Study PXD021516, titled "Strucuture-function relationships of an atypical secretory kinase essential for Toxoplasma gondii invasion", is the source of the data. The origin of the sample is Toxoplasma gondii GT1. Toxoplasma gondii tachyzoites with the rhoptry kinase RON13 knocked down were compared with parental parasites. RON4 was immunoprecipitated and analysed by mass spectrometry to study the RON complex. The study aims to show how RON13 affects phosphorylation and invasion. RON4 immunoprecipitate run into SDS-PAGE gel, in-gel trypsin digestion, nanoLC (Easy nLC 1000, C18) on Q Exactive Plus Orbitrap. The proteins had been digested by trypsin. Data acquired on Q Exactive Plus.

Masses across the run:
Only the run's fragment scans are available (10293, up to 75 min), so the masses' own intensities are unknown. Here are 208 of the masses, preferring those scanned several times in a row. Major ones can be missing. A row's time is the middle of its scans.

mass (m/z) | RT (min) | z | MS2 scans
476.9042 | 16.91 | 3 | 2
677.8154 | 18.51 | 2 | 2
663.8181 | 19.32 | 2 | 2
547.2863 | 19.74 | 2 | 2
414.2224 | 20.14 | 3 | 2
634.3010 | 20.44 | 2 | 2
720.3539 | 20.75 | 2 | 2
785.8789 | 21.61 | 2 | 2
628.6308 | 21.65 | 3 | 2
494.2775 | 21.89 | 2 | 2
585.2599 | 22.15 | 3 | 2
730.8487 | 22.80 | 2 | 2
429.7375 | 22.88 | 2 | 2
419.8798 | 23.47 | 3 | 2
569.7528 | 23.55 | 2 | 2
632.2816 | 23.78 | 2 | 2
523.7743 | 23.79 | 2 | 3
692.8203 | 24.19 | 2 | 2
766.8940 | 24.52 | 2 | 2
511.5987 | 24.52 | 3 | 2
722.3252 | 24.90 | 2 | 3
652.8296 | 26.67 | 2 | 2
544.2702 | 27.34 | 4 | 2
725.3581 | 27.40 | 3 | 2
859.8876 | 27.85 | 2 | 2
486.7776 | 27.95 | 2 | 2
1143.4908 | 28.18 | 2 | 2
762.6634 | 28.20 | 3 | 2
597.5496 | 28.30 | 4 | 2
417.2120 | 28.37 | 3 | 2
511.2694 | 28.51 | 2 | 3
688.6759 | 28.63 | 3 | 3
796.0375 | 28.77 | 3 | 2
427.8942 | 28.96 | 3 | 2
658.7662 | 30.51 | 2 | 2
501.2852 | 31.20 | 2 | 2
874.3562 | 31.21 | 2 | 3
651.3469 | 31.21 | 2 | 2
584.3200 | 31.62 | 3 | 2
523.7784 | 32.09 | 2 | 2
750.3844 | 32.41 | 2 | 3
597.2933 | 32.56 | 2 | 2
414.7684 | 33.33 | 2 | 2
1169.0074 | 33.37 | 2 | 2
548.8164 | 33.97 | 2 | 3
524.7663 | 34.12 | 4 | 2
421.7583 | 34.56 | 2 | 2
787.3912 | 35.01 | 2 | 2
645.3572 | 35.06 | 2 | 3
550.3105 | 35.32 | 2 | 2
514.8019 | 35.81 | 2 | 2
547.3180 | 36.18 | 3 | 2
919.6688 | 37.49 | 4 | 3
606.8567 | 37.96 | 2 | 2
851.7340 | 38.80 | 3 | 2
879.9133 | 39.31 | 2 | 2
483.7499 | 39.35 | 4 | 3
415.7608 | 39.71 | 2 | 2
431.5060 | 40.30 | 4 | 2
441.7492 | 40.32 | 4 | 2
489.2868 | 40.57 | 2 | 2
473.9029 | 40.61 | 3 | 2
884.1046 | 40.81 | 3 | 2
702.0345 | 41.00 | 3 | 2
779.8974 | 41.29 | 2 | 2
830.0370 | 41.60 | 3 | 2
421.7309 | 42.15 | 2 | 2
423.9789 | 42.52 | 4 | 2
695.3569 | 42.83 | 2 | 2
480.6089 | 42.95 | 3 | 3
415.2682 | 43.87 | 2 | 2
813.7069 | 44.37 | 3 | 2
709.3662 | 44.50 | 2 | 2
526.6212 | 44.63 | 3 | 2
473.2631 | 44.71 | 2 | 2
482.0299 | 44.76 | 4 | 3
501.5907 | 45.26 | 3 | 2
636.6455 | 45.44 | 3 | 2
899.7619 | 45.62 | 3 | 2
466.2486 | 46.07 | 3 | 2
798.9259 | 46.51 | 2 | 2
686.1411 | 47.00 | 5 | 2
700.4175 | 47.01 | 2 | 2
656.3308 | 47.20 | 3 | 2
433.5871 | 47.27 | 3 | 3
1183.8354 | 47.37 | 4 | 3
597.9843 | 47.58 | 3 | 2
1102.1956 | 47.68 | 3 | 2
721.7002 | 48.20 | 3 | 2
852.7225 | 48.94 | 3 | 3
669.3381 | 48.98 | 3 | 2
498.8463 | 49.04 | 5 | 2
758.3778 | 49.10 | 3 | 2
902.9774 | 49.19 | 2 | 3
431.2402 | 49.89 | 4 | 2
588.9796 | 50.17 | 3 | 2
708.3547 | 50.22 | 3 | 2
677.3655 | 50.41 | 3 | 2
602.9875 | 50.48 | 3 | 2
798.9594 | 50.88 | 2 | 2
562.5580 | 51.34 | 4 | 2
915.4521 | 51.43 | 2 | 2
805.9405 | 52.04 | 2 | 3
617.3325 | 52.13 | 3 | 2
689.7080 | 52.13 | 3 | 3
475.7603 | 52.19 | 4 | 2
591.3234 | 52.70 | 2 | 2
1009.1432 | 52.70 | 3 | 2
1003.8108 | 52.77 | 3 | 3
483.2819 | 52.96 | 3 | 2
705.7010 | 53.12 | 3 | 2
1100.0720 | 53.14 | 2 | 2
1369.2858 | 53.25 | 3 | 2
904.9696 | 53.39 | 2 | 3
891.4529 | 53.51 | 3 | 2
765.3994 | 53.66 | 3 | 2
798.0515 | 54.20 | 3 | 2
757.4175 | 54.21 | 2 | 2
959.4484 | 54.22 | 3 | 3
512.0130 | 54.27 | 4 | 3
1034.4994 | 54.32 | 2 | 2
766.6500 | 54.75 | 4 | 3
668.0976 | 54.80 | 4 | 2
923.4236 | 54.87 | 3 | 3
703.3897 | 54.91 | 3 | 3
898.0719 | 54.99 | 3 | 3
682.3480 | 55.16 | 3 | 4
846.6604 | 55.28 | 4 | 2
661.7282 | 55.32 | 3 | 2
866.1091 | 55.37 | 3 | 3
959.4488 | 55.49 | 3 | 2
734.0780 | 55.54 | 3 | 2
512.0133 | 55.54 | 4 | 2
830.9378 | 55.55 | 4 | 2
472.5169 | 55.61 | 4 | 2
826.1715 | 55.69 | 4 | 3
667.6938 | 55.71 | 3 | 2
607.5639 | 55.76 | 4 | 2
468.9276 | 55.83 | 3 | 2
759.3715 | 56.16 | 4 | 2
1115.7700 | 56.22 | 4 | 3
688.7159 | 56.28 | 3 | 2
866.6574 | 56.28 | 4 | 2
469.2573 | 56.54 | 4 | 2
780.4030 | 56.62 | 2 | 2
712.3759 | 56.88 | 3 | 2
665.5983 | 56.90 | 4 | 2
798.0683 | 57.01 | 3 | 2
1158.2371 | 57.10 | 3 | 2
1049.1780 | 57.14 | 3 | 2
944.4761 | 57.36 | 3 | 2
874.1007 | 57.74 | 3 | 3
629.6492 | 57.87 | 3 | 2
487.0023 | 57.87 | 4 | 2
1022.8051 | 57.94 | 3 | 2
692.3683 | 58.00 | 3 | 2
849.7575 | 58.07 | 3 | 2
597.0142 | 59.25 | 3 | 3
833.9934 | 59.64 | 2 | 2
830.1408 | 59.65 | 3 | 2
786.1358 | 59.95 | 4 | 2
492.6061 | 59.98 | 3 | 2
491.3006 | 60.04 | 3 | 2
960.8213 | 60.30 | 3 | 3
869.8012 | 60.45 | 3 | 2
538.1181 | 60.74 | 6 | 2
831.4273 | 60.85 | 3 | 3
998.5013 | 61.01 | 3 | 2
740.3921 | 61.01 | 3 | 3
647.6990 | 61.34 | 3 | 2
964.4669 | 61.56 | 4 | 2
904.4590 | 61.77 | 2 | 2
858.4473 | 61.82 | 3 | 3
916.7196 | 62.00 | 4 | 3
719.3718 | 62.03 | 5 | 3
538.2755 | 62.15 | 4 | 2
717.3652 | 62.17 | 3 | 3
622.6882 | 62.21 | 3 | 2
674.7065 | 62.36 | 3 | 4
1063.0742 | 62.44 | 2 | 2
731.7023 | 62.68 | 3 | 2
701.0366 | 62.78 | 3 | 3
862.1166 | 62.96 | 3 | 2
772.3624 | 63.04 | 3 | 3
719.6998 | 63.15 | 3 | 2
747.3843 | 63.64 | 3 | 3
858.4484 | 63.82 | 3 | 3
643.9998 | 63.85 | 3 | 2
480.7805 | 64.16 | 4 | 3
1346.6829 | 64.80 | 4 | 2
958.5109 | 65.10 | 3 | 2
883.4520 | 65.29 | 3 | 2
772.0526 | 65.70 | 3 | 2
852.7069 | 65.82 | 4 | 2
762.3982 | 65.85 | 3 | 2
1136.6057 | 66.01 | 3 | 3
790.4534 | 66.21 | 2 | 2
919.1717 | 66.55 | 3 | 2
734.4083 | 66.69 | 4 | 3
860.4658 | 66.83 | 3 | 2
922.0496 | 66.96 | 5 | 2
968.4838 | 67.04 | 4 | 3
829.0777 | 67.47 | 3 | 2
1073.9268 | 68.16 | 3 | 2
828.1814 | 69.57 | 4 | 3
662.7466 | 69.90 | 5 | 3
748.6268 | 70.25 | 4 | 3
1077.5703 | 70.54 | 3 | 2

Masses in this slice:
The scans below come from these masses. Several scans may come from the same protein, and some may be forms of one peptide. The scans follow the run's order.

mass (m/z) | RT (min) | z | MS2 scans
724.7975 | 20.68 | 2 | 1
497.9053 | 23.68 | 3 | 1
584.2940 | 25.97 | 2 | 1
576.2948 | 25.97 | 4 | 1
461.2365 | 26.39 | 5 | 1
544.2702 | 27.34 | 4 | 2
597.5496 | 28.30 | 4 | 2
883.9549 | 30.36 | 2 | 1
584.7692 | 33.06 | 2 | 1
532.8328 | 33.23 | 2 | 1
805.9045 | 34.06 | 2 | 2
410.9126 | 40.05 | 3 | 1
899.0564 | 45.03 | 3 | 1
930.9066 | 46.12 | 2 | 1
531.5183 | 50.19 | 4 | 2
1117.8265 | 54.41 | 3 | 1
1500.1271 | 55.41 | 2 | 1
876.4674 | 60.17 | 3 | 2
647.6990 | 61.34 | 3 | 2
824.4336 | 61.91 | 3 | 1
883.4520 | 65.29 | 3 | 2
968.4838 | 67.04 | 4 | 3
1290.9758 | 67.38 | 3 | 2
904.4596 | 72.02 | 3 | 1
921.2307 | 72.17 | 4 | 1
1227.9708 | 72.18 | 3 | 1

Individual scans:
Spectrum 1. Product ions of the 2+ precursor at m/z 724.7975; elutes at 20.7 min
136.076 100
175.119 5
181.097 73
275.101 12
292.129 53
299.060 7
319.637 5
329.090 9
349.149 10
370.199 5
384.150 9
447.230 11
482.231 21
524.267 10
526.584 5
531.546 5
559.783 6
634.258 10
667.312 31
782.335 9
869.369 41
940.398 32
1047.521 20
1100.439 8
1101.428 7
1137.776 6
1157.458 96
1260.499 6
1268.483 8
Best hit: YQGC(+57.02)ASDNAGSYR
Est. probability: 0.99
Protein: Microneme protein MIC7 (TGGT1_261780, S7W715)
Fragment annotation:
136.076,immonium Y
175.119,y1
275.101,b2-NH3
292.129,b2
349.149,b3
482.231,y4
634.258,y12-H2O²⁺
667.312,y6
782.335,y7
869.369,y8
940.398,y9
1100.439,y10
1157.458,y11
1268.483,y12-NH3

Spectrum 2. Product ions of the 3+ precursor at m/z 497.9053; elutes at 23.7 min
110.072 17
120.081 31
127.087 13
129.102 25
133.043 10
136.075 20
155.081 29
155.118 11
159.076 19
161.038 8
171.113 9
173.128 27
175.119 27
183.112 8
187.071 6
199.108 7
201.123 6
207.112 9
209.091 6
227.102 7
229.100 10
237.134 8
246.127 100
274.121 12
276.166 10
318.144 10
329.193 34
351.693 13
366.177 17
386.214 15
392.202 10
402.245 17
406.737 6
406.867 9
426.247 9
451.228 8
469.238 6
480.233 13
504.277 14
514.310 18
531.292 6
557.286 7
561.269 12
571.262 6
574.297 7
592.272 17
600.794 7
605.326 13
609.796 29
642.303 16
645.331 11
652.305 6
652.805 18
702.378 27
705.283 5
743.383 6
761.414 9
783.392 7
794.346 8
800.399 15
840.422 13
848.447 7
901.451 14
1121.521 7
Best hit: C(+57.02)LPGYTGNDGKPGR
Est. probability: 0.98
Protein: Microneme protein MIC7 (TGGT1_261780, S7W715)
Fragment annotation:
133.043,a1
136.075,immonium Y
175.119,y1
246.127,a2
274.121,b2
318.144,int PGY
329.193,y3
406.867,y12³⁺
451.228,y9²⁺
514.310,y5
561.269,y11²⁺
600.794,y12-H2O²⁺
609.796,y12²⁺
743.383,y7
800.399,y8
901.451,y9
1121.521,y11

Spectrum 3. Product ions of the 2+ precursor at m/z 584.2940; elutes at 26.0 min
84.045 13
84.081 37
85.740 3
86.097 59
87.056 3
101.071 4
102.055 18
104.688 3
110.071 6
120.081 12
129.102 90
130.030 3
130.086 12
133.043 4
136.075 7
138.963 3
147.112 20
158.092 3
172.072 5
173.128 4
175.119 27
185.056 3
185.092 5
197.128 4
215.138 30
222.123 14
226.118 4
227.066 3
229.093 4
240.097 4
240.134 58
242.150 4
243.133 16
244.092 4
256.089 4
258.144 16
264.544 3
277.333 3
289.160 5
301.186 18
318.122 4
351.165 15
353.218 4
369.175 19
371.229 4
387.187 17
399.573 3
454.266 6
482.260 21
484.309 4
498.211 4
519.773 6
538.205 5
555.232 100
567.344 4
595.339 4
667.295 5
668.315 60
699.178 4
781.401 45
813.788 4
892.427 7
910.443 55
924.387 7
Best hit: EKELIGYC(+57.02)R
Est. probability: 0.99
Protein: a variant or close relative of Rhoptry protein ROP5 (TGGT1_308090, A0A125YX85)
Fragment annotation:
84.045,immonium E-H2O
84.081,immonium K-NH3
86.097,immonium L/I
102.055,a1
133.043,immonium C(cam)
136.075,immonium Y
158.092,y1-NH3
175.119,y1
215.138,int EL-CO
240.134,b2-H2O
243.133,int EL
258.144,b2
318.122,y2-NH3
353.218,int KEL-H2O
369.175,b3-H2O
371.229,int KEL
387.187,b3
482.260,b4-H2O
484.309,int KELI
498.211,y3
519.773,y8²⁺
538.205,y4-NH3
555.232,y4
595.339,b5-H2O
668.315,y5
781.401,y6
892.427,y7-H2O
910.443,y7

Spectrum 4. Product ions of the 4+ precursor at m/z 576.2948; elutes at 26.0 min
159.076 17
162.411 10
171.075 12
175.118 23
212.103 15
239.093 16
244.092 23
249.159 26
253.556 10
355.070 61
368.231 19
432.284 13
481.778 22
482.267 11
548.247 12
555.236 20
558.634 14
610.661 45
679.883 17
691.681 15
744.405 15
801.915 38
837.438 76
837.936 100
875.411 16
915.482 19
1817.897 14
Best hit: GTADGAGVADETHQEPRPPLRK
Est. probability: 0.90
Protein: Rhoptry protein ROP5 (TGGT1_308090, A0A125YX85)
Fragment annotation:
159.076,b2
212.103,b3-H2O
244.092,int ADG
432.284,y7²⁺
558.634,y14³⁺
610.661,y16³⁺
679.883,y11²⁺
691.681,y19³⁺
744.405,y12²⁺
801.915,y13²⁺
837.438,y14²⁺
837.936,y14²⁺+i
915.482,y16²⁺

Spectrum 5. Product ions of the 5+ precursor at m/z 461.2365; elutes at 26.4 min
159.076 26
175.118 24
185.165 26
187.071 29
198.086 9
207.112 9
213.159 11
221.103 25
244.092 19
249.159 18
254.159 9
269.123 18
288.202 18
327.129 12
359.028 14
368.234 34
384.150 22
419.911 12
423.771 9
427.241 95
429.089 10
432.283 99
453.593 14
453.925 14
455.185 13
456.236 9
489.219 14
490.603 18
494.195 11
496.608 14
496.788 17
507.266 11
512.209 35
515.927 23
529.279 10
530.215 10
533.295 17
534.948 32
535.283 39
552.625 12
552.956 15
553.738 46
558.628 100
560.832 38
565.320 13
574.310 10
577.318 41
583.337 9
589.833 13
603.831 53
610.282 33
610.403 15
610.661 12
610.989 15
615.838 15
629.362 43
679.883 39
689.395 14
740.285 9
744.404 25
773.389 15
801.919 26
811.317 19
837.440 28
The same neutral mass as scan 4, at another charge and at about the same time. Shared peaks include that scan's b2, y7²⁺, y11²⁺, y12²⁺, y13²⁺, y14²⁺, y14³⁺ and y16³⁺.
Best hit: GTADGAGVADETHQEPRPPLRK
Est. probability: 0.99
Protein: Rhoptry protein ROP5 (TGGT1_308090, A0A125YX85)
Fragment annotation:
159.076,b2
187.071,int AD
244.092,int ADG
254.159,int PR
327.129,b4-H2O
384.150,b5-H2O
419.911,y10³⁺
423.771,y7-NH3²⁺
432.283,y7²⁺
453.593,y11³⁺
453.925,y11³⁺+i
455.185,b6-H2O
496.608,y12³⁺
512.209,b7-H2O
530.215,b7
534.948,y13³⁺
535.283,y13³⁺+i
558.628,y14³⁺
560.832,y9²⁺
610.403,y5
610.661,y16³⁺
629.362,y10²⁺
679.883,y11²⁺
744.404,y12²⁺
801.919,y13²⁺
837.440,y14²⁺

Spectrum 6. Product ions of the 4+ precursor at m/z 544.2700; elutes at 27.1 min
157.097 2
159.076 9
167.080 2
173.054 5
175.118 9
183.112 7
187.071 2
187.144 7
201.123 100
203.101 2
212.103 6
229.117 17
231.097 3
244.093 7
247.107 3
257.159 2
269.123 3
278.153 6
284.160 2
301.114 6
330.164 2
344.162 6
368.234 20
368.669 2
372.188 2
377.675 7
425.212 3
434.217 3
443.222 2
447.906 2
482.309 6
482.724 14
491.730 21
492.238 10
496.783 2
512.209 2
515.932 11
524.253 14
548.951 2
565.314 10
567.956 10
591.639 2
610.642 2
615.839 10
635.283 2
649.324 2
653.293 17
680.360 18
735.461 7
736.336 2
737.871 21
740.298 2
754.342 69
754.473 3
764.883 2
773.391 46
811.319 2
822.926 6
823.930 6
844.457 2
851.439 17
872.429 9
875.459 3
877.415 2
Compared with scan 5, this peptide measures about 128.10 Da lighter. Shared peaks include scan 5's b2. Moved by the same mass, divided by the ion's charge: scan 5's y5 to 482.309 (y4 here), y7²⁺ to 368.234 (y6²⁺ here), y9²⁺ to 496.783 (y8²⁺ here), y10²⁺ to 565.314 (y9²⁺ here), y11²⁺ to 615.839 (y10²⁺ here).
Best hit: GTADGAGVADETHQEPRPPLR
Est. probability: 0.99
Protein: Rhoptry protein ROP5 (TGGT1_308090, A0A125YX85)
Fragment annotation:
159.076,b2
175.118,y1
212.103,b3-H2O
244.093,int ADG
301.114,int DGAG
368.234,y6²⁺
482.309,y4
496.783,y8²⁺
512.209,b7-H2O
515.932,y13³⁺
548.951,y14³⁺
565.314,y9²⁺
567.956,y15³⁺
591.639,y16³⁺
610.642,y17³⁺
615.839,y10²⁺
680.360,y11²⁺
735.461,y6
737.871,y12²⁺
764.883,y13-NH3²⁺
773.391,y13²⁺
822.926,y14²⁺
851.439,y15²⁺

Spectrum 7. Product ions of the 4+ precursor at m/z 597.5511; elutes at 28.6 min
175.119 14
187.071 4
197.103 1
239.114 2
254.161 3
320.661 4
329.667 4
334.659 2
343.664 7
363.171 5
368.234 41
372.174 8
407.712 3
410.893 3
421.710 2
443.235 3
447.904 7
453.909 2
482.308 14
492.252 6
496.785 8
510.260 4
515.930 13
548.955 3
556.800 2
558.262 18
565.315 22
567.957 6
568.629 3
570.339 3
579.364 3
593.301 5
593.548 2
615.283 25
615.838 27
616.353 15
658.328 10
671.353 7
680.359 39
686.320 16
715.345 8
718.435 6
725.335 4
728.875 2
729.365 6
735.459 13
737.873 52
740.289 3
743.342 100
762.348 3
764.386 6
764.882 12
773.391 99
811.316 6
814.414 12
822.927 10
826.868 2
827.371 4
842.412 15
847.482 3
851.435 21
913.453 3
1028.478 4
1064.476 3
Relative to scan 6, the neutral mass is about 213.12 Da heavier. Shared peaks include scan 6's y11²⁺, y12²⁺, y13²⁺, y13³⁺, y14²⁺, y14³⁺, y15²⁺ and y15³⁺.
Best hit: GRGTADGAGVADETHQEPRPPLR
Est. probability: 0.99
Protein: Rhoptry protein ROP5 (TGGT1_308090, A0A125YX85)
Fragment annotation:
175.119,y1
187.071,int AD
197.103,b2-NH3
239.114,int TH
254.161,int PR
334.659,b8-H2O²⁺
343.664,b8²⁺
363.171,b9-H2O²⁺
368.234,y6²⁺
372.174,b9²⁺
410.893,y10³⁺
421.710,b10²⁺
443.235,b5
453.909,y11³⁺
482.308,y4
492.252,y12³⁺
496.785,y8²⁺
515.930,y13³⁺
548.955,y14³⁺
556.800,y9-NH3²⁺
558.262,b6
565.315,y9²⁺
567.957,y15³⁺
615.283,b7
615.838,y10²⁺
658.328,a8
671.353,y11-H2O²⁺
680.359,y11²⁺
686.320,b8
715.345,a9
718.435,y6-NH3
725.335,b9-H2O
729.365,y12-NH3²⁺
735.459,y6
737.873,y12²⁺
743.342,b9
762.348,b16²⁺
764.386,y13-H2O²⁺
764.882,y13-NH3²⁺
773.391,y13²⁺
814.414,y14-NH3²⁺
822.927,y14²⁺
826.868,b17²⁺
842.412,b10
847.482,y7-NH3
851.435,y15²⁺
913.453,b11
1028.478,b12

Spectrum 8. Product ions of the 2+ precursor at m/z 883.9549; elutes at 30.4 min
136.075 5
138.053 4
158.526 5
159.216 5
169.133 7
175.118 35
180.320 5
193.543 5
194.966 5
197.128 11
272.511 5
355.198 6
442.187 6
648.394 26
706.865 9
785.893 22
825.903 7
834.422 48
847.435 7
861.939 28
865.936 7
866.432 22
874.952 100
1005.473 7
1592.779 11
Best hit: VPASSTTTSASEGIFRR
Est. probability: 0.90
Protein: Rhoptry protein ROP5 (TGGT1_308090, A0A125YX85)
Fragment annotation:
169.133,a2
175.118,y1
197.128,b2
355.198,b4
648.394,y5
706.865,y13²⁺
785.893,y15²⁺
825.903,y16-NH3²⁺
834.422,y16²⁺
847.435,y7-NH3
874.952,p-H2O²⁺
1592.779,b16

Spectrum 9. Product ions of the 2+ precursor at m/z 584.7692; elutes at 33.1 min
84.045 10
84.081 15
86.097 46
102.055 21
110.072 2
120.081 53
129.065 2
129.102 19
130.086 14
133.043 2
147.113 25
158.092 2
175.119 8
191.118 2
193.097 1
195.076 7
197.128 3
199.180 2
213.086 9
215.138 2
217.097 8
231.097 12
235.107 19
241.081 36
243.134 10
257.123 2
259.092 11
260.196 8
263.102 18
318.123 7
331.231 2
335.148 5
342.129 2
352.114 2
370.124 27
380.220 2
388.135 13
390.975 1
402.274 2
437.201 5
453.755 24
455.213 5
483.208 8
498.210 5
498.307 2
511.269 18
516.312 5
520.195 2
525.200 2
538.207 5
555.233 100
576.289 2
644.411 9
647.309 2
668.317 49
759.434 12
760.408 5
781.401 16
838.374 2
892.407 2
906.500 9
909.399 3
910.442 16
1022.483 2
Best hit: EEELIGYC(+57.02)R
Est. probability: 0.99
Protein: Rhoptry protein ROP5 (TGGT1_308090, A0A125YX85)
Fragment annotation:
84.045,immonium E-H2O
86.097,immonium L/I
102.055,a1
133.043,immonium C(cam)
158.092,y1-NH3
175.119,y1
215.138,int EL-CO
231.097,a2
241.081,b2-H2O
243.134,int EL
259.092,b2
318.123,y2-NH3
335.148,y2
370.124,b3-H2O
388.135,b3
483.208,b4-H2O
498.210,y3
538.207,y4-NH3
555.233,y4
668.317,y5
781.401,y6
910.442,y7
Apparently also in the isolation window: FDFDKNAALK (2+), giving y1 147.113, y2 260.196, b2 263.102, y3 331.231, y5 516.312, b4 525.200, y6 644.411, y7 759.434, b7 838.374, y8 906.500

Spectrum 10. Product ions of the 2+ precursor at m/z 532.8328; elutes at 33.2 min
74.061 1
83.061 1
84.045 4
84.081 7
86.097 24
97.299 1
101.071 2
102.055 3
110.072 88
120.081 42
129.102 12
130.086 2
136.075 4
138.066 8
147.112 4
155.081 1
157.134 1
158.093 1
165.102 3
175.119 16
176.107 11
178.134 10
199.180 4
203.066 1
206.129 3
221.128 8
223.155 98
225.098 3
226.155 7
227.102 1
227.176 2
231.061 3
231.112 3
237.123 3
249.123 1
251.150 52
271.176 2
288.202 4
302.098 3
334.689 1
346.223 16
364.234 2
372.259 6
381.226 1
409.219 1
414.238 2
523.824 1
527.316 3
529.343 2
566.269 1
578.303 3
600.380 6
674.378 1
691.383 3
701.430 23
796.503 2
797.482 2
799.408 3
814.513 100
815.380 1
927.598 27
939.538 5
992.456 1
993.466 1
Best hit: HILTAQLIR
Est. probability: 0.50
Runners-up: HLLTAQLIR (0.50)
Protein: Rhoptry protein ROP5 (TGGT1_308090, A0A125YX85)
Fragment annotation for the leading candidate:
74.061,immonium T
84.045,immonium Q-NH3
86.097,immonium L/I
101.071,immonium Q
110.072,immonium H
158.093,y1-NH3
175.119,y1
199.180,int IL-CO
223.155,a2
227.176,int IL
251.150,b2
271.176,y2-NH3
288.202,y2
346.223,b3-H2O
364.234,b3
523.824,p-H2O²⁺
529.343,y4
600.380,y5
701.430,y6
796.503,y7-H2O
797.482,y7-NH3
814.513,y7
927.598,y8

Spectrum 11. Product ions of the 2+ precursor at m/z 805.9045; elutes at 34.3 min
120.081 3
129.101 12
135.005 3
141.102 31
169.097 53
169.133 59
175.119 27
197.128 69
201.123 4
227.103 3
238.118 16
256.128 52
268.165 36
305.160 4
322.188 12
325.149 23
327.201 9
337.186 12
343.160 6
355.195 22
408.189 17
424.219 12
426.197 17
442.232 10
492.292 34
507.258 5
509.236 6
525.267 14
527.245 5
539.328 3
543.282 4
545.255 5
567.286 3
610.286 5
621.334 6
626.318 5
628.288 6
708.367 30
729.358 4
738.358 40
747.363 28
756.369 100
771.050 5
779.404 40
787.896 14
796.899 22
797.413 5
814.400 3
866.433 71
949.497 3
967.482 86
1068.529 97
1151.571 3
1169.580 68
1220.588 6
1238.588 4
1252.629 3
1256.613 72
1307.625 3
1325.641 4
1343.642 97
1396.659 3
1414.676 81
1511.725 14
Compared with scan 8, this peptide measures about 156.10 Da lighter. Shared peaks include scan 8's b2, b4 and y1. Shifted by that mass, divided by the ion's charge: that scan's y5 to 492.292 (y4 here), y16²⁺ to 756.369 (y15²⁺ here).
Best hit: VPASSTTTSASEGIFR
Est. probability: 0.99
Protein: Rhoptry protein ROP5 (TGGT1_308090, A0A125YX85)
Fragment annotation:
120.081,immonium F
141.102,int PA-CO
169.097,int PA
169.133,a2
175.119,y1
197.128,b2
238.118,int PAS-H2O
256.128,int PAS
268.165,b3
305.160,y2-NH3
322.188,y2
327.201,a4
337.186,b4-H2O
343.160,int PASS
355.195,b4
424.219,b5-H2O
442.232,b5
492.292,y4
525.267,b6-H2O
543.282,b6
545.255,int PASSTT
621.334,y5
626.318,b7-H2O
708.367,y6
747.363,y15-H2O²⁺
756.369,y15²⁺
779.404,y7
796.899,p-H2O²⁺
814.400,b9-H2O
866.433,y8
967.482,y9
1068.529,y10
1151.571,y11-H2O
1169.580,y11
1238.588,y12-H2O
1256.613,y12
1325.641,y13-H2O
1343.642,y13
1396.659,y14-H2O
1414.676,y14
1511.725,y15

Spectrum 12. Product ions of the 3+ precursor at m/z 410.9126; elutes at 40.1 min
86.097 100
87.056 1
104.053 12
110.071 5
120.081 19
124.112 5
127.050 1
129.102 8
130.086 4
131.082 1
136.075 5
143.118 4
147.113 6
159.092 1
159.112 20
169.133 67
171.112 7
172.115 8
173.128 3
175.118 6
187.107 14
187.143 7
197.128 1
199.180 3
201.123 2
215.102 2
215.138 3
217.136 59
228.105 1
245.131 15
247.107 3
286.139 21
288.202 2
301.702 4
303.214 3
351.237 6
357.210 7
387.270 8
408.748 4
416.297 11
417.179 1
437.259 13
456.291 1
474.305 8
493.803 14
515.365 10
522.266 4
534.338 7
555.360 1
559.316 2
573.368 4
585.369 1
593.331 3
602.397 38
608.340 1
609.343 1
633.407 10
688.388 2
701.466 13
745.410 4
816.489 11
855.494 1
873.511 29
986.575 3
Best hit: LMLGDVSVLRK
Est. probability: 0.99
Protein: Rhoptry protein ROP5 (TGGT1_308090, A0A125YX85)
Fragment annotation:
86.097,immonium L/I
104.053,immonium M
129.102,y1-H2O
130.086,y1-NH3
143.118,int LG-CO
147.113,y1
159.112,int VS-CO
171.112,int LG
187.107,int VS
215.102,int DV
217.136,a2
245.131,b2
286.139,int LGD
301.702,y5²⁺
303.214,y2
351.237,y6²⁺
408.748,y7²⁺
416.297,y3
417.179,int MLGD
437.259,y8²⁺
456.291,int SVLR
493.803,y9²⁺
515.365,y4
559.316,y10²⁺
585.369,y5-NH3
602.397,y5
701.466,y6
816.489,y7
855.494,y8-H2O
873.511,y8

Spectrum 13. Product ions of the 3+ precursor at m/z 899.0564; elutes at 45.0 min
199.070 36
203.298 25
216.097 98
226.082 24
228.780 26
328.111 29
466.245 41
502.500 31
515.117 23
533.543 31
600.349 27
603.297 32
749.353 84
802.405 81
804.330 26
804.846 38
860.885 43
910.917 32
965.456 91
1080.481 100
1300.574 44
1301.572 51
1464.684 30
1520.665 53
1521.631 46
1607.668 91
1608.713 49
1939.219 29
Best hit: TNESEDDALLSGYGYDYGAAHSFRG
Est. probability: 0.90
Protein: Microneme protein MIC7 (TGGT1_261780, S7W715)
Fragment annotation:
199.070,b2-NH3
216.097,b2
328.111,b3-NH3
466.245,y4
603.297,y5
802.405,y8
860.885,y16²⁺
965.456,y9
1080.481,y10
1300.574,y12
1301.572,b24-H2O²⁺
1520.665,y14
1607.668,y15

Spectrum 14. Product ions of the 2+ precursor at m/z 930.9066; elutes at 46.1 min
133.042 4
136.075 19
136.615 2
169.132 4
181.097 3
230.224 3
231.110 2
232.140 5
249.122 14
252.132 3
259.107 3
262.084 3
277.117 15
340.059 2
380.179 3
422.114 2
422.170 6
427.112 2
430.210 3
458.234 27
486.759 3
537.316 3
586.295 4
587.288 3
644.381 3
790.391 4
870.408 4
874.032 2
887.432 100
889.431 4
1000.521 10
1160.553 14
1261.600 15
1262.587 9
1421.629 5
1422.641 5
Best hit: EFYC(+57.02)TC(+57.02)LPGFQPEGR
Est. probability: 0.99
Protein: Microneme protein MIC7 (TGGT1_261780, S7W715)
Fragment annotation:
133.042,immonium C(cam)
136.075,immonium Y
232.140,y2
249.122,a2
259.107,b2-H2O
262.084,int C(+57.02)T
277.117,b2
422.114,int C(+57.02)TC(+57.02)
422.170,b3-H2O
430.210,int PGFQ
458.234,y4
586.295,y5
790.391,y7
870.408,y8-NH3
887.432,y8
1000.521,y9
1160.553,y10
1261.600,y11
1421.629,y12
1422.641,y12+i

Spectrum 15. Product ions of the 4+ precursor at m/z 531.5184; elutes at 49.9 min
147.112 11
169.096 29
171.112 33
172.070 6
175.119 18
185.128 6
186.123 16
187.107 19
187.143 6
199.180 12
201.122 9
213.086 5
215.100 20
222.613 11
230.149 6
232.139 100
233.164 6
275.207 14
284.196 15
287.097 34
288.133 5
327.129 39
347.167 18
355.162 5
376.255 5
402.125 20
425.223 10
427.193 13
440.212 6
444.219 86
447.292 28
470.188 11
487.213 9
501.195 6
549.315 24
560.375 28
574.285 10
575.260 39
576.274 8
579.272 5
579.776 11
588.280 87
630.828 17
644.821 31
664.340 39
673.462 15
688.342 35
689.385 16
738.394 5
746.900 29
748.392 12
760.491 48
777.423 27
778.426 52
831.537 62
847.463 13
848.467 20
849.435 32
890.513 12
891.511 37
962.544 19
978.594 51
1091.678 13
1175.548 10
Best hit: GLVHGHFTPDNLFIMPDGR
Est. probability: 0.99
Protein: Rhoptry protein ROP5 (TGGT1_308090, A0A125YX85)
Fragment annotation:
171.112,b2
175.119,y1
222.613,y4²⁺
232.139,y2
288.133,y5²⁺
327.129,int PDN
347.167,y3
425.223,b8²⁺
427.193,y4-NH3
440.212,int PDNL
444.219,y4
575.260,y5
579.272,b11-H2O²⁺
588.280,b11²⁺
644.821,b12²⁺
688.342,y6
748.392,b7
849.435,b8
1175.548,b11

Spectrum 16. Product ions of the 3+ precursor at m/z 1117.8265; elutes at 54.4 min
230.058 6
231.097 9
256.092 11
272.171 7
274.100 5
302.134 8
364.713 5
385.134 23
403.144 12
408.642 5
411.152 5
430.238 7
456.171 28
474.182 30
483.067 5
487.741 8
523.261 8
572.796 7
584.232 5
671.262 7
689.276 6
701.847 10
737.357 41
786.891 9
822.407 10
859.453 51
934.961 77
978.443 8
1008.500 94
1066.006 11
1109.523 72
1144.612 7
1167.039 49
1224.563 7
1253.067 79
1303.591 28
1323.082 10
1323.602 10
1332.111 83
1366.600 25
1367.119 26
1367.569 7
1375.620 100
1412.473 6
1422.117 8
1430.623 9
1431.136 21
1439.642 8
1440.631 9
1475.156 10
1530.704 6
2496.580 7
Best hit: GDTEAQSGTGDDSDFPQAVAEEVADMSGGRVPR
Est. probability: 0.99
Protein: Rhoptry protein ROP5 (TGGT1_308090, A0A125YX85)
Fragment annotation:
231.097,int TE
256.092,b3-H2O
272.171,y2
274.100,b3
302.134,int TEA
364.713,y7²⁺
385.134,b4-H2O
403.144,b4
430.238,y8²⁺
456.171,b5-H2O
474.182,b5
487.741,y9²⁺
523.261,y10²⁺
572.796,y11²⁺
584.232,b6-H2O
671.262,b7-H2O
689.276,b7
701.847,y13²⁺
737.357,y14²⁺
786.891,y15²⁺
822.407,y16²⁺
859.453,y8
934.961,y18²⁺
1008.500,y19²⁺
1066.006,y20²⁺
1109.523,y21²⁺
1167.039,y22²⁺
1224.563,y23²⁺
1253.067,y24²⁺
1303.591,y25²⁺
1323.082,y26-H2O²⁺
1323.602,y26-NH3²⁺
1332.111,y26²⁺
1366.600,y27-H2O²⁺
1367.119,y27-NH3²⁺
1375.620,y27²⁺
1430.623,y28-H2O²⁺
1431.136,y28-NH3²⁺
1439.642,y28²⁺
1475.156,y29²⁺
1530.704,y30-H2O²⁺

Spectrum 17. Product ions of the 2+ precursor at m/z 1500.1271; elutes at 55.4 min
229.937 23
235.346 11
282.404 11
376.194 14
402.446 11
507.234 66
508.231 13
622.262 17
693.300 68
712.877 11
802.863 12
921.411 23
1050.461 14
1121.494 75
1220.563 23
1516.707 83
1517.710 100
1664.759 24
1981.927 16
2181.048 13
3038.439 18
Best hit: GDTEAQSGTGDDSDFPQAVAEEVADMSGGR
Est. probability: 0.90
Protein: Rhoptry protein ROP5 (TGGT1_308090, A0A125YX85)
Fragment annotation:
376.194,y4
507.234,y5
622.262,y6
693.300,y7
921.411,y9
1050.461,y10
1121.494,y11
1220.563,y12
1516.707,y15
1517.710,y15+i

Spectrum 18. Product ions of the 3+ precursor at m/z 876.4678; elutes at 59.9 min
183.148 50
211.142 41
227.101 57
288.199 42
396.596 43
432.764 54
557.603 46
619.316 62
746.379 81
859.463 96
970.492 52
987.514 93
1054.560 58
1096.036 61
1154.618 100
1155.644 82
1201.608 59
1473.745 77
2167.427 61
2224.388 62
Best hit: RLLPLEAMETPEFLQLQNEISR
Est. probability: 0.60
Protein: a variant or close relative of Rhoptry protein ROP5 (TGGT1_308090, A0A125YX85), if the peptide is right
Fragment annotation:
746.379,y6
859.463,y7
970.492,y8-NH3
987.514,y8
1154.618,b10
1473.745,y12

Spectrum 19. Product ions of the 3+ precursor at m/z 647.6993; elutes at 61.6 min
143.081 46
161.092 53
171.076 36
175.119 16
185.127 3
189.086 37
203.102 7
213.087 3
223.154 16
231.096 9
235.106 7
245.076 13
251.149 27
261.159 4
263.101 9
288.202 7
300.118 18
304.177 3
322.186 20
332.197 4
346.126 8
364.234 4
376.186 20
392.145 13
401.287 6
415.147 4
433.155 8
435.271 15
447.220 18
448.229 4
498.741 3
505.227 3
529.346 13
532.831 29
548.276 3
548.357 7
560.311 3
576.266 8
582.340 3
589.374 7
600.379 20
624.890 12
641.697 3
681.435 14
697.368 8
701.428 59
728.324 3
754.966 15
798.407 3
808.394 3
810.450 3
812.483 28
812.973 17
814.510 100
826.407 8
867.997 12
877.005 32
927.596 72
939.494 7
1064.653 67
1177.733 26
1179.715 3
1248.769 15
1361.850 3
Best hit: STEDFLALHILTAQLIR
Est. probability: 0.99
Protein: Rhoptry protein ROP5 (TGGT1_308090, A0A125YX85)
Fragment annotation:
161.092,a2
171.076,b2-H2O
175.119,y1
185.127,int LA
189.086,b2
203.102,int TE-CO
213.087,int TE-H2O
223.154,int LH-CO
231.096,int TE
235.106,int DF-CO
245.076,int ED
251.149,int LH
261.159,int FL
263.101,int DF
288.202,y2
300.118,b3-H2O
322.186,int ALH
332.197,int FLA
364.234,int LHI
376.186,int DFL
392.145,int EDF
401.287,y3
415.147,b4-H2O
433.155,b4
435.271,int LALH
447.220,int DFLA
498.741,b9-H2O²⁺
505.227,int EDFL
529.346,y4
532.831,y9²⁺
589.374,y10²⁺
600.379,y5
624.890,y11²⁺
641.697,p-H2O³⁺
681.435,y12²⁺
701.428,y6
754.966,y13²⁺
812.483,y14²⁺
814.510,y7
867.997,y15-H2O²⁺
877.005,y15²⁺
927.596,y8
1064.653,y9
1177.733,y10
1248.769,y11
1361.850,y12

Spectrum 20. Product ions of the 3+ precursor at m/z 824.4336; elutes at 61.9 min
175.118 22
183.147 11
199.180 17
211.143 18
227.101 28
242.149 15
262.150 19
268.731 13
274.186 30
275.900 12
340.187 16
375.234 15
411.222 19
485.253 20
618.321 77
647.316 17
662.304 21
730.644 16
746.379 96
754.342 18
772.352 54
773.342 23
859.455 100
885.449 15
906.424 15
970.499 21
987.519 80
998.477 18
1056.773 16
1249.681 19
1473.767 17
Best hit: LLPLEAMETPEFLQLQNEISR
Est. probability: 0.90
Protein: a variant or close relative of Rhoptry protein ROP5 (TGGT1_308090, A0A125YX85)
Fragment annotation:
175.118,y1
183.147,int LP-CO
199.180,a2
211.143,int LP
227.101,int PE
242.149,int LQ
262.150,y2
340.187,int PLE
375.234,y3
411.222,int PLEA
485.253,y8-H2O²⁺
618.321,y5
746.379,y6
859.455,y7
970.499,y8-NH3
987.519,y8
1473.767,y12

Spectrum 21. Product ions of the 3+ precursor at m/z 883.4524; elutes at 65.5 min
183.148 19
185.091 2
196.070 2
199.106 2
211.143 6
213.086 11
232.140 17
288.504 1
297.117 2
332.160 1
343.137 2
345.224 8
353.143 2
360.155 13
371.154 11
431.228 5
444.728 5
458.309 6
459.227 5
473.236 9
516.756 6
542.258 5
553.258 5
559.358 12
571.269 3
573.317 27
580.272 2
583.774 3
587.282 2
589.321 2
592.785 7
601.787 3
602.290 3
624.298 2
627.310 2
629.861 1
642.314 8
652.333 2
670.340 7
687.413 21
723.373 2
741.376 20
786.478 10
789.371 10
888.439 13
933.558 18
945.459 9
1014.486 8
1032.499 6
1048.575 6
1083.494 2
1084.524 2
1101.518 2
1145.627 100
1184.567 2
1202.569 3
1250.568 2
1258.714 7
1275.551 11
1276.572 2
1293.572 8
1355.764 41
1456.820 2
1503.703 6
Best hit: VPGTDSLAFGSC(+57.02)TPLPDFVQTLIGR
Est. probability: 0.95
Protein: Rhoptry protein ROP5 (TGGT1_308090, A0A125YX85)
Fragment annotation:
183.148,int PL-CO
185.091,int PD-CO
199.106,int TP
211.143,int PL
213.086,int PD
232.140,y2
345.224,y3
360.155,int PDF
371.154,int PGTD
458.309,y4
473.236,int LPDF
559.358,y5
571.269,int PGTDSL
573.317,y10²⁺
587.282,int PDFVQ
629.861,y11²⁺
652.333,b7-H2O
670.340,b7
687.413,y6
723.373,b8-H2O
741.376,b8
786.478,y7
888.439,b9
933.558,y8
945.459,b10
1014.486,b11-H2O
1032.499,b11
1048.575,y9
1145.627,y10
1258.714,y11
1275.551,b13-H2O
1293.572,b13
1355.764,y12
1456.820,y13
1503.703,b15

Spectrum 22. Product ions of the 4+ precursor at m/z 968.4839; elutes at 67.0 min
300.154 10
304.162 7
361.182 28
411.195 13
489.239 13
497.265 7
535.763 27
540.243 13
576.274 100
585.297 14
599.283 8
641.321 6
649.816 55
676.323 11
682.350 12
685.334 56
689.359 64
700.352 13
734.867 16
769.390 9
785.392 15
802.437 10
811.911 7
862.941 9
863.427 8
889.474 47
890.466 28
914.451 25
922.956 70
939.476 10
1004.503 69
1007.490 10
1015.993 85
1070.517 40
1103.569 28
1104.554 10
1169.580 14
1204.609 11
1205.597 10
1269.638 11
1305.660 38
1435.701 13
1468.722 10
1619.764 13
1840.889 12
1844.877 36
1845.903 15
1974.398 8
Best hit: EEALKEPAAMVEAVTATVWPQNAETTVDSLLSQGER
Est. probability: 0.99
Protein: Rhoptry protein ROP5 (TGGT1_308090, A0A125YX85)
Fragment annotation:
300.154,int VEA
304.162,y2
361.182,y3
411.195,int PQNA
489.239,y4
535.763,b10²⁺
540.243,int PQNAE
576.274,y5
585.297,b11²⁺
599.283,int PAAMVE
649.816,b12²⁺
676.323,b13-H2O²⁺
682.350,b6-H2O
685.334,b13²⁺
689.359,y6
700.352,b6
734.867,b14²⁺
785.392,b15²⁺
802.437,y7
811.911,b16-H2O²⁺
889.474,y8
914.451,y17-NH3²⁺
922.956,y17²⁺
939.476,b9
1004.503,y9
1007.490,y18-NH3²⁺
1015.993,y18²⁺
1070.517,b10
1103.569,y10
1169.580,b11
1204.609,y11
1305.660,y12
1468.722,b14
1619.764,y15
1844.877,y17

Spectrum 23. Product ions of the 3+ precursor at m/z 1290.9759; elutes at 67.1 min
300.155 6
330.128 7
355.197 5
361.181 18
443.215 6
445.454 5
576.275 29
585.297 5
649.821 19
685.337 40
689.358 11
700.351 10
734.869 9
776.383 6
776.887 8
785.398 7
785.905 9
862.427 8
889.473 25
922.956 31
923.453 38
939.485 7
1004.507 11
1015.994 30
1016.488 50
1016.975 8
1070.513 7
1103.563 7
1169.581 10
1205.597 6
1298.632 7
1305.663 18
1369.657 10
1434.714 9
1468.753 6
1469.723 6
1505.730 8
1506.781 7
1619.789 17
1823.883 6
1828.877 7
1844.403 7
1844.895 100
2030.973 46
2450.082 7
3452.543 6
The same neutral mass as scan 22, at another charge and at about the same time. The peaks in common include scan 22's y8, y9, y10, y12, y15, y17, y17²⁺ and y18²⁺.
Best hit: EEALKEPAAMVEAVTATVWPQNAETTVDSLLSQGER
Est. probability: 0.99
Protein: Rhoptry protein ROP5 (TGGT1_308090, A0A125YX85)
Fragment annotation:
300.155,int VEA
330.128,b3
355.197,int KEP
361.181,y3
443.215,b4
576.275,y5
585.297,b11²⁺
649.821,b12²⁺
685.337,b13²⁺
689.358,y6
700.351,b6
734.869,b14²⁺
776.383,b15-H2O²⁺
776.887,b15-NH3²⁺
785.398,b15²⁺
785.905,b15²⁺+i
862.427,b17-H2O²⁺
889.473,y8
922.956,y17²⁺
923.453,y17²⁺+i
939.485,b9
1004.507,y9
1015.994,y18²⁺
1016.488,y18²⁺+i
1070.513,b10
1103.563,y10
1169.581,b11
1298.632,b12
1305.663,y12
1369.657,b13
1434.714,y13
1468.753,b14
1505.730,y14
1619.789,y15
1823.883,b18-NH3
1844.895,y17
2030.973,y18

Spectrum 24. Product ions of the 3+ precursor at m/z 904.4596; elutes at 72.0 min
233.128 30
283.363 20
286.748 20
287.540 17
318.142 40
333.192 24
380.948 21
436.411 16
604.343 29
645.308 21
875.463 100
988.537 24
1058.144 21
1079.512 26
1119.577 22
Best hit: FTPDNLFLMPYGPVMLGDVSALWK
Est. probability: 0.90
Protein: a variant or close relative of Rhoptry protein ROP5 (TGGT1_308090, A0A125YX85)
Fragment annotation:
318.142,int PYG
333.192,y2
604.343,y5
875.463,y8
988.537,y9
1079.512,b9
1119.577,y10

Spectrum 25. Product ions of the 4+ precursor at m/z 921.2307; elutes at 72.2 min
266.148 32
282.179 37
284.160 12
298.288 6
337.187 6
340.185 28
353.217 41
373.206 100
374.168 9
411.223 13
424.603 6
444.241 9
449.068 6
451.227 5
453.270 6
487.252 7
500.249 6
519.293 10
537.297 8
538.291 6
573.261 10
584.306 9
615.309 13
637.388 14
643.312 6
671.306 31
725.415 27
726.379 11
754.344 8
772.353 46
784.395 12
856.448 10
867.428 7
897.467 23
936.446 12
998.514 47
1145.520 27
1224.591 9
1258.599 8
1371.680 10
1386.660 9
Best hit: LLPLEAMETPEFLQLQNEISSSLSTGQPIAAPSVA
Est. probability: 0.60
Protein: Rhoptry protein ROP5 (TGGT1_308090, A0A125YX85), if the peptide is right
Fragment annotation:
266.148,int PSV-H2O
282.179,int PIA
284.160,int PSV
340.185,int PLE
353.217,int PIAA
373.206,y4
374.168,int PEF
411.223,int PLEA
444.241,y5
453.270,int LPLE
487.252,int PEFL
537.297,int PIAAPS
615.309,int PEFLQ
637.388,b6
671.306,int PLEAME
725.415,y8
897.467,b8
998.514,b9
1371.680,b12

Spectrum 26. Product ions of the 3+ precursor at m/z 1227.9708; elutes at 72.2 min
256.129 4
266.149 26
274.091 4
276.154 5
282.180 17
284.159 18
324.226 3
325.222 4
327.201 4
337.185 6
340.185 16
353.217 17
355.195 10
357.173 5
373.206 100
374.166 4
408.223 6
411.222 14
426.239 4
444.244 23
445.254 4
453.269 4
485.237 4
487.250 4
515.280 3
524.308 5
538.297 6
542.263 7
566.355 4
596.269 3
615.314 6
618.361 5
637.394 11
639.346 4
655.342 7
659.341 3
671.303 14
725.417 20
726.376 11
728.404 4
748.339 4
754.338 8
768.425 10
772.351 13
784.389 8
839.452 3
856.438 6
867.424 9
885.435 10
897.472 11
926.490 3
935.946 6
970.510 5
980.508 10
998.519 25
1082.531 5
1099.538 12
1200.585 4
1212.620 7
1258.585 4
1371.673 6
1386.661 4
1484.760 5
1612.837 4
Best hit: LLPLEAMETPEFLQLQNEISSSLSTGQPIAAPSVA
Est. probability: 0.90
Protein: Rhoptry protein ROP5 (TGGT1_308090, A0A125YX85)
Fragment annotation:
256.129,int APS
266.149,int PSV-H2O
276.154,y3
282.180,int PIA
284.159,int PSV
324.226,b3
340.185,int PLE
353.217,int PIAA
355.195,y4-H2O
357.173,int NEI
373.206,y4
374.166,int PEF
411.222,int PLEA
426.239,y5-H2O
444.244,y5
453.269,int LPLE
485.237,int LQNE
487.250,int PEFL
515.280,y6
542.263,int PLEAM
566.355,b5
615.314,int PEFLQ
637.394,b6
671.303,int PLEAME
725.417,y8
768.425,b7
897.472,b8
980.508,b9-H2O
998.519,b9
1371.673,b12
1484.760,b13
1612.837,b14

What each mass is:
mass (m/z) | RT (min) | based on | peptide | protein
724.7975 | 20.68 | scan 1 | YQGC(+57.02)ASDNAGSYR | Microneme protein MIC7 (S7W715)
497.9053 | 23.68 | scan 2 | C(+57.02)LPGYTGNDGKPGR | Microneme protein MIC7 (S7W715)
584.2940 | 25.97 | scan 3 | EKELIGYC(+57.02)R | a variant or close relative of Rhoptry protein ROP5 (A0A125YX85)
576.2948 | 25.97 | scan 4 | GTADGAGVADETHQEPRPPLRK | Rhoptry protein ROP5 (A0A125YX85)
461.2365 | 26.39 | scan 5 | GTADGAGVADETHQEPRPPLRK | Rhoptry protein ROP5 (A0A125YX85)
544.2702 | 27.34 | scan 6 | GTADGAGVADETHQEPRPPLR | Rhoptry protein ROP5 (A0A125YX85)
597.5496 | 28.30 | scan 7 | GRGTADGAGVADETHQEPRPPLR | Rhoptry protein ROP5 (A0A125YX85)
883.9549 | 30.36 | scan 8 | VPASSTTTSASEGIFRR | Rhoptry protein ROP5 (A0A125YX85)
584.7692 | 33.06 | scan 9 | EEELIGYC(+57.02)R | Rhoptry protein ROP5 (A0A125YX85)
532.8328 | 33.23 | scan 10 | HILTAQLIR (I or L uncertain) | Rhoptry protein ROP5 (A0A125YX85)
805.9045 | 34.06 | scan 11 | VPASSTTTSASEGIFR | Rhoptry protein ROP5 (A0A125YX85)
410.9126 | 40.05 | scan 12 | LMLGDVSVLRK | Rhoptry protein ROP5 (A0A125YX85)
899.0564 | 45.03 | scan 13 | TNESEDDALLSGYGYDYGAAHSFRG | Microneme protein MIC7 (S7W715)
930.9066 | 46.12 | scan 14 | EFYC(+57.02)TC(+57.02)LPGFQPEGR | Microneme protein MIC7 (S7W715)
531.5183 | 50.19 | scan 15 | GLVHGHFTPDNLFIMPDGR | Rhoptry protein ROP5 (A0A125YX85)
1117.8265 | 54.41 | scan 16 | GDTEAQSGTGDDSDFPQAVAEEVADMSGGRVPR | Rhoptry protein ROP5 (A0A125YX85)
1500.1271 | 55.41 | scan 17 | GDTEAQSGTGDDSDFPQAVAEEVADMSGGR | Rhoptry protein ROP5 (A0A125YX85)
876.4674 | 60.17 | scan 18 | RLLPLEAMETPEFLQLQNEISR (uncertain) | a variant or close relative of Rhoptry protein ROP5 (A0A125YX85), if the peptide is right
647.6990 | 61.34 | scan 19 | STEDFLALHILTAQLIR | Rhoptry protein ROP5 (A0A125YX85)
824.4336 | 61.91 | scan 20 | LLPLEAMETPEFLQLQNEISR | a variant or close relative of Rhoptry protein ROP5 (A0A125YX85)
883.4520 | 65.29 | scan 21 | VPGTDSLAFGSC(+57.02)TPLPDFVQTLIGR | Rhoptry protein ROP5 (A0A125YX85)
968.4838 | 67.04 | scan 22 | EEALKEPAAMVEAVTATVWPQNAETTVDSLLSQGER | Rhoptry protein ROP5 (A0A125YX85)
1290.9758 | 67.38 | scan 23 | EEALKEPAAMVEAVTATVWPQNAETTVDSLLSQGER | Rhoptry protein ROP5 (A0A125YX85)
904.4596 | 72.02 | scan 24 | FTPDNLFLMPYGPVMLGDVSALWK | a variant or close relative of Rhoptry protein ROP5 (A0A125YX85)
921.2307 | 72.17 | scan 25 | LLPLEAMETPEFLQLQNEISSSLSTGQPIAAPSVA (uncertain) | Rhoptry protein ROP5 (A0A125YX85), if the peptide is right
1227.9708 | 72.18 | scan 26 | LLPLEAMETPEFLQLQNEISSSLSTGQPIAAPSVA | Rhoptry protein ROP5 (A0A125YX85)

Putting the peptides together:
- Scans 1, 2, 13 and 14: 4 peptides of Microneme protein MIC7 (TGGT1_261780, S7W715). These scans cover residues 33-47, 128-141, 249-261 and 316-340 of its 340 residues.
- Scans 3, 4, 5, 6, 7, 8, 9, 10, 11, 12, 15, 16, 17, 19, 20, 21, 22, 23, 24 and 26: 18 peptides of Rhoptry protein ROP5 (TGGT1_308090, A0A125YX85) or of its close relatives. Scans 18 and 25 may belong here too.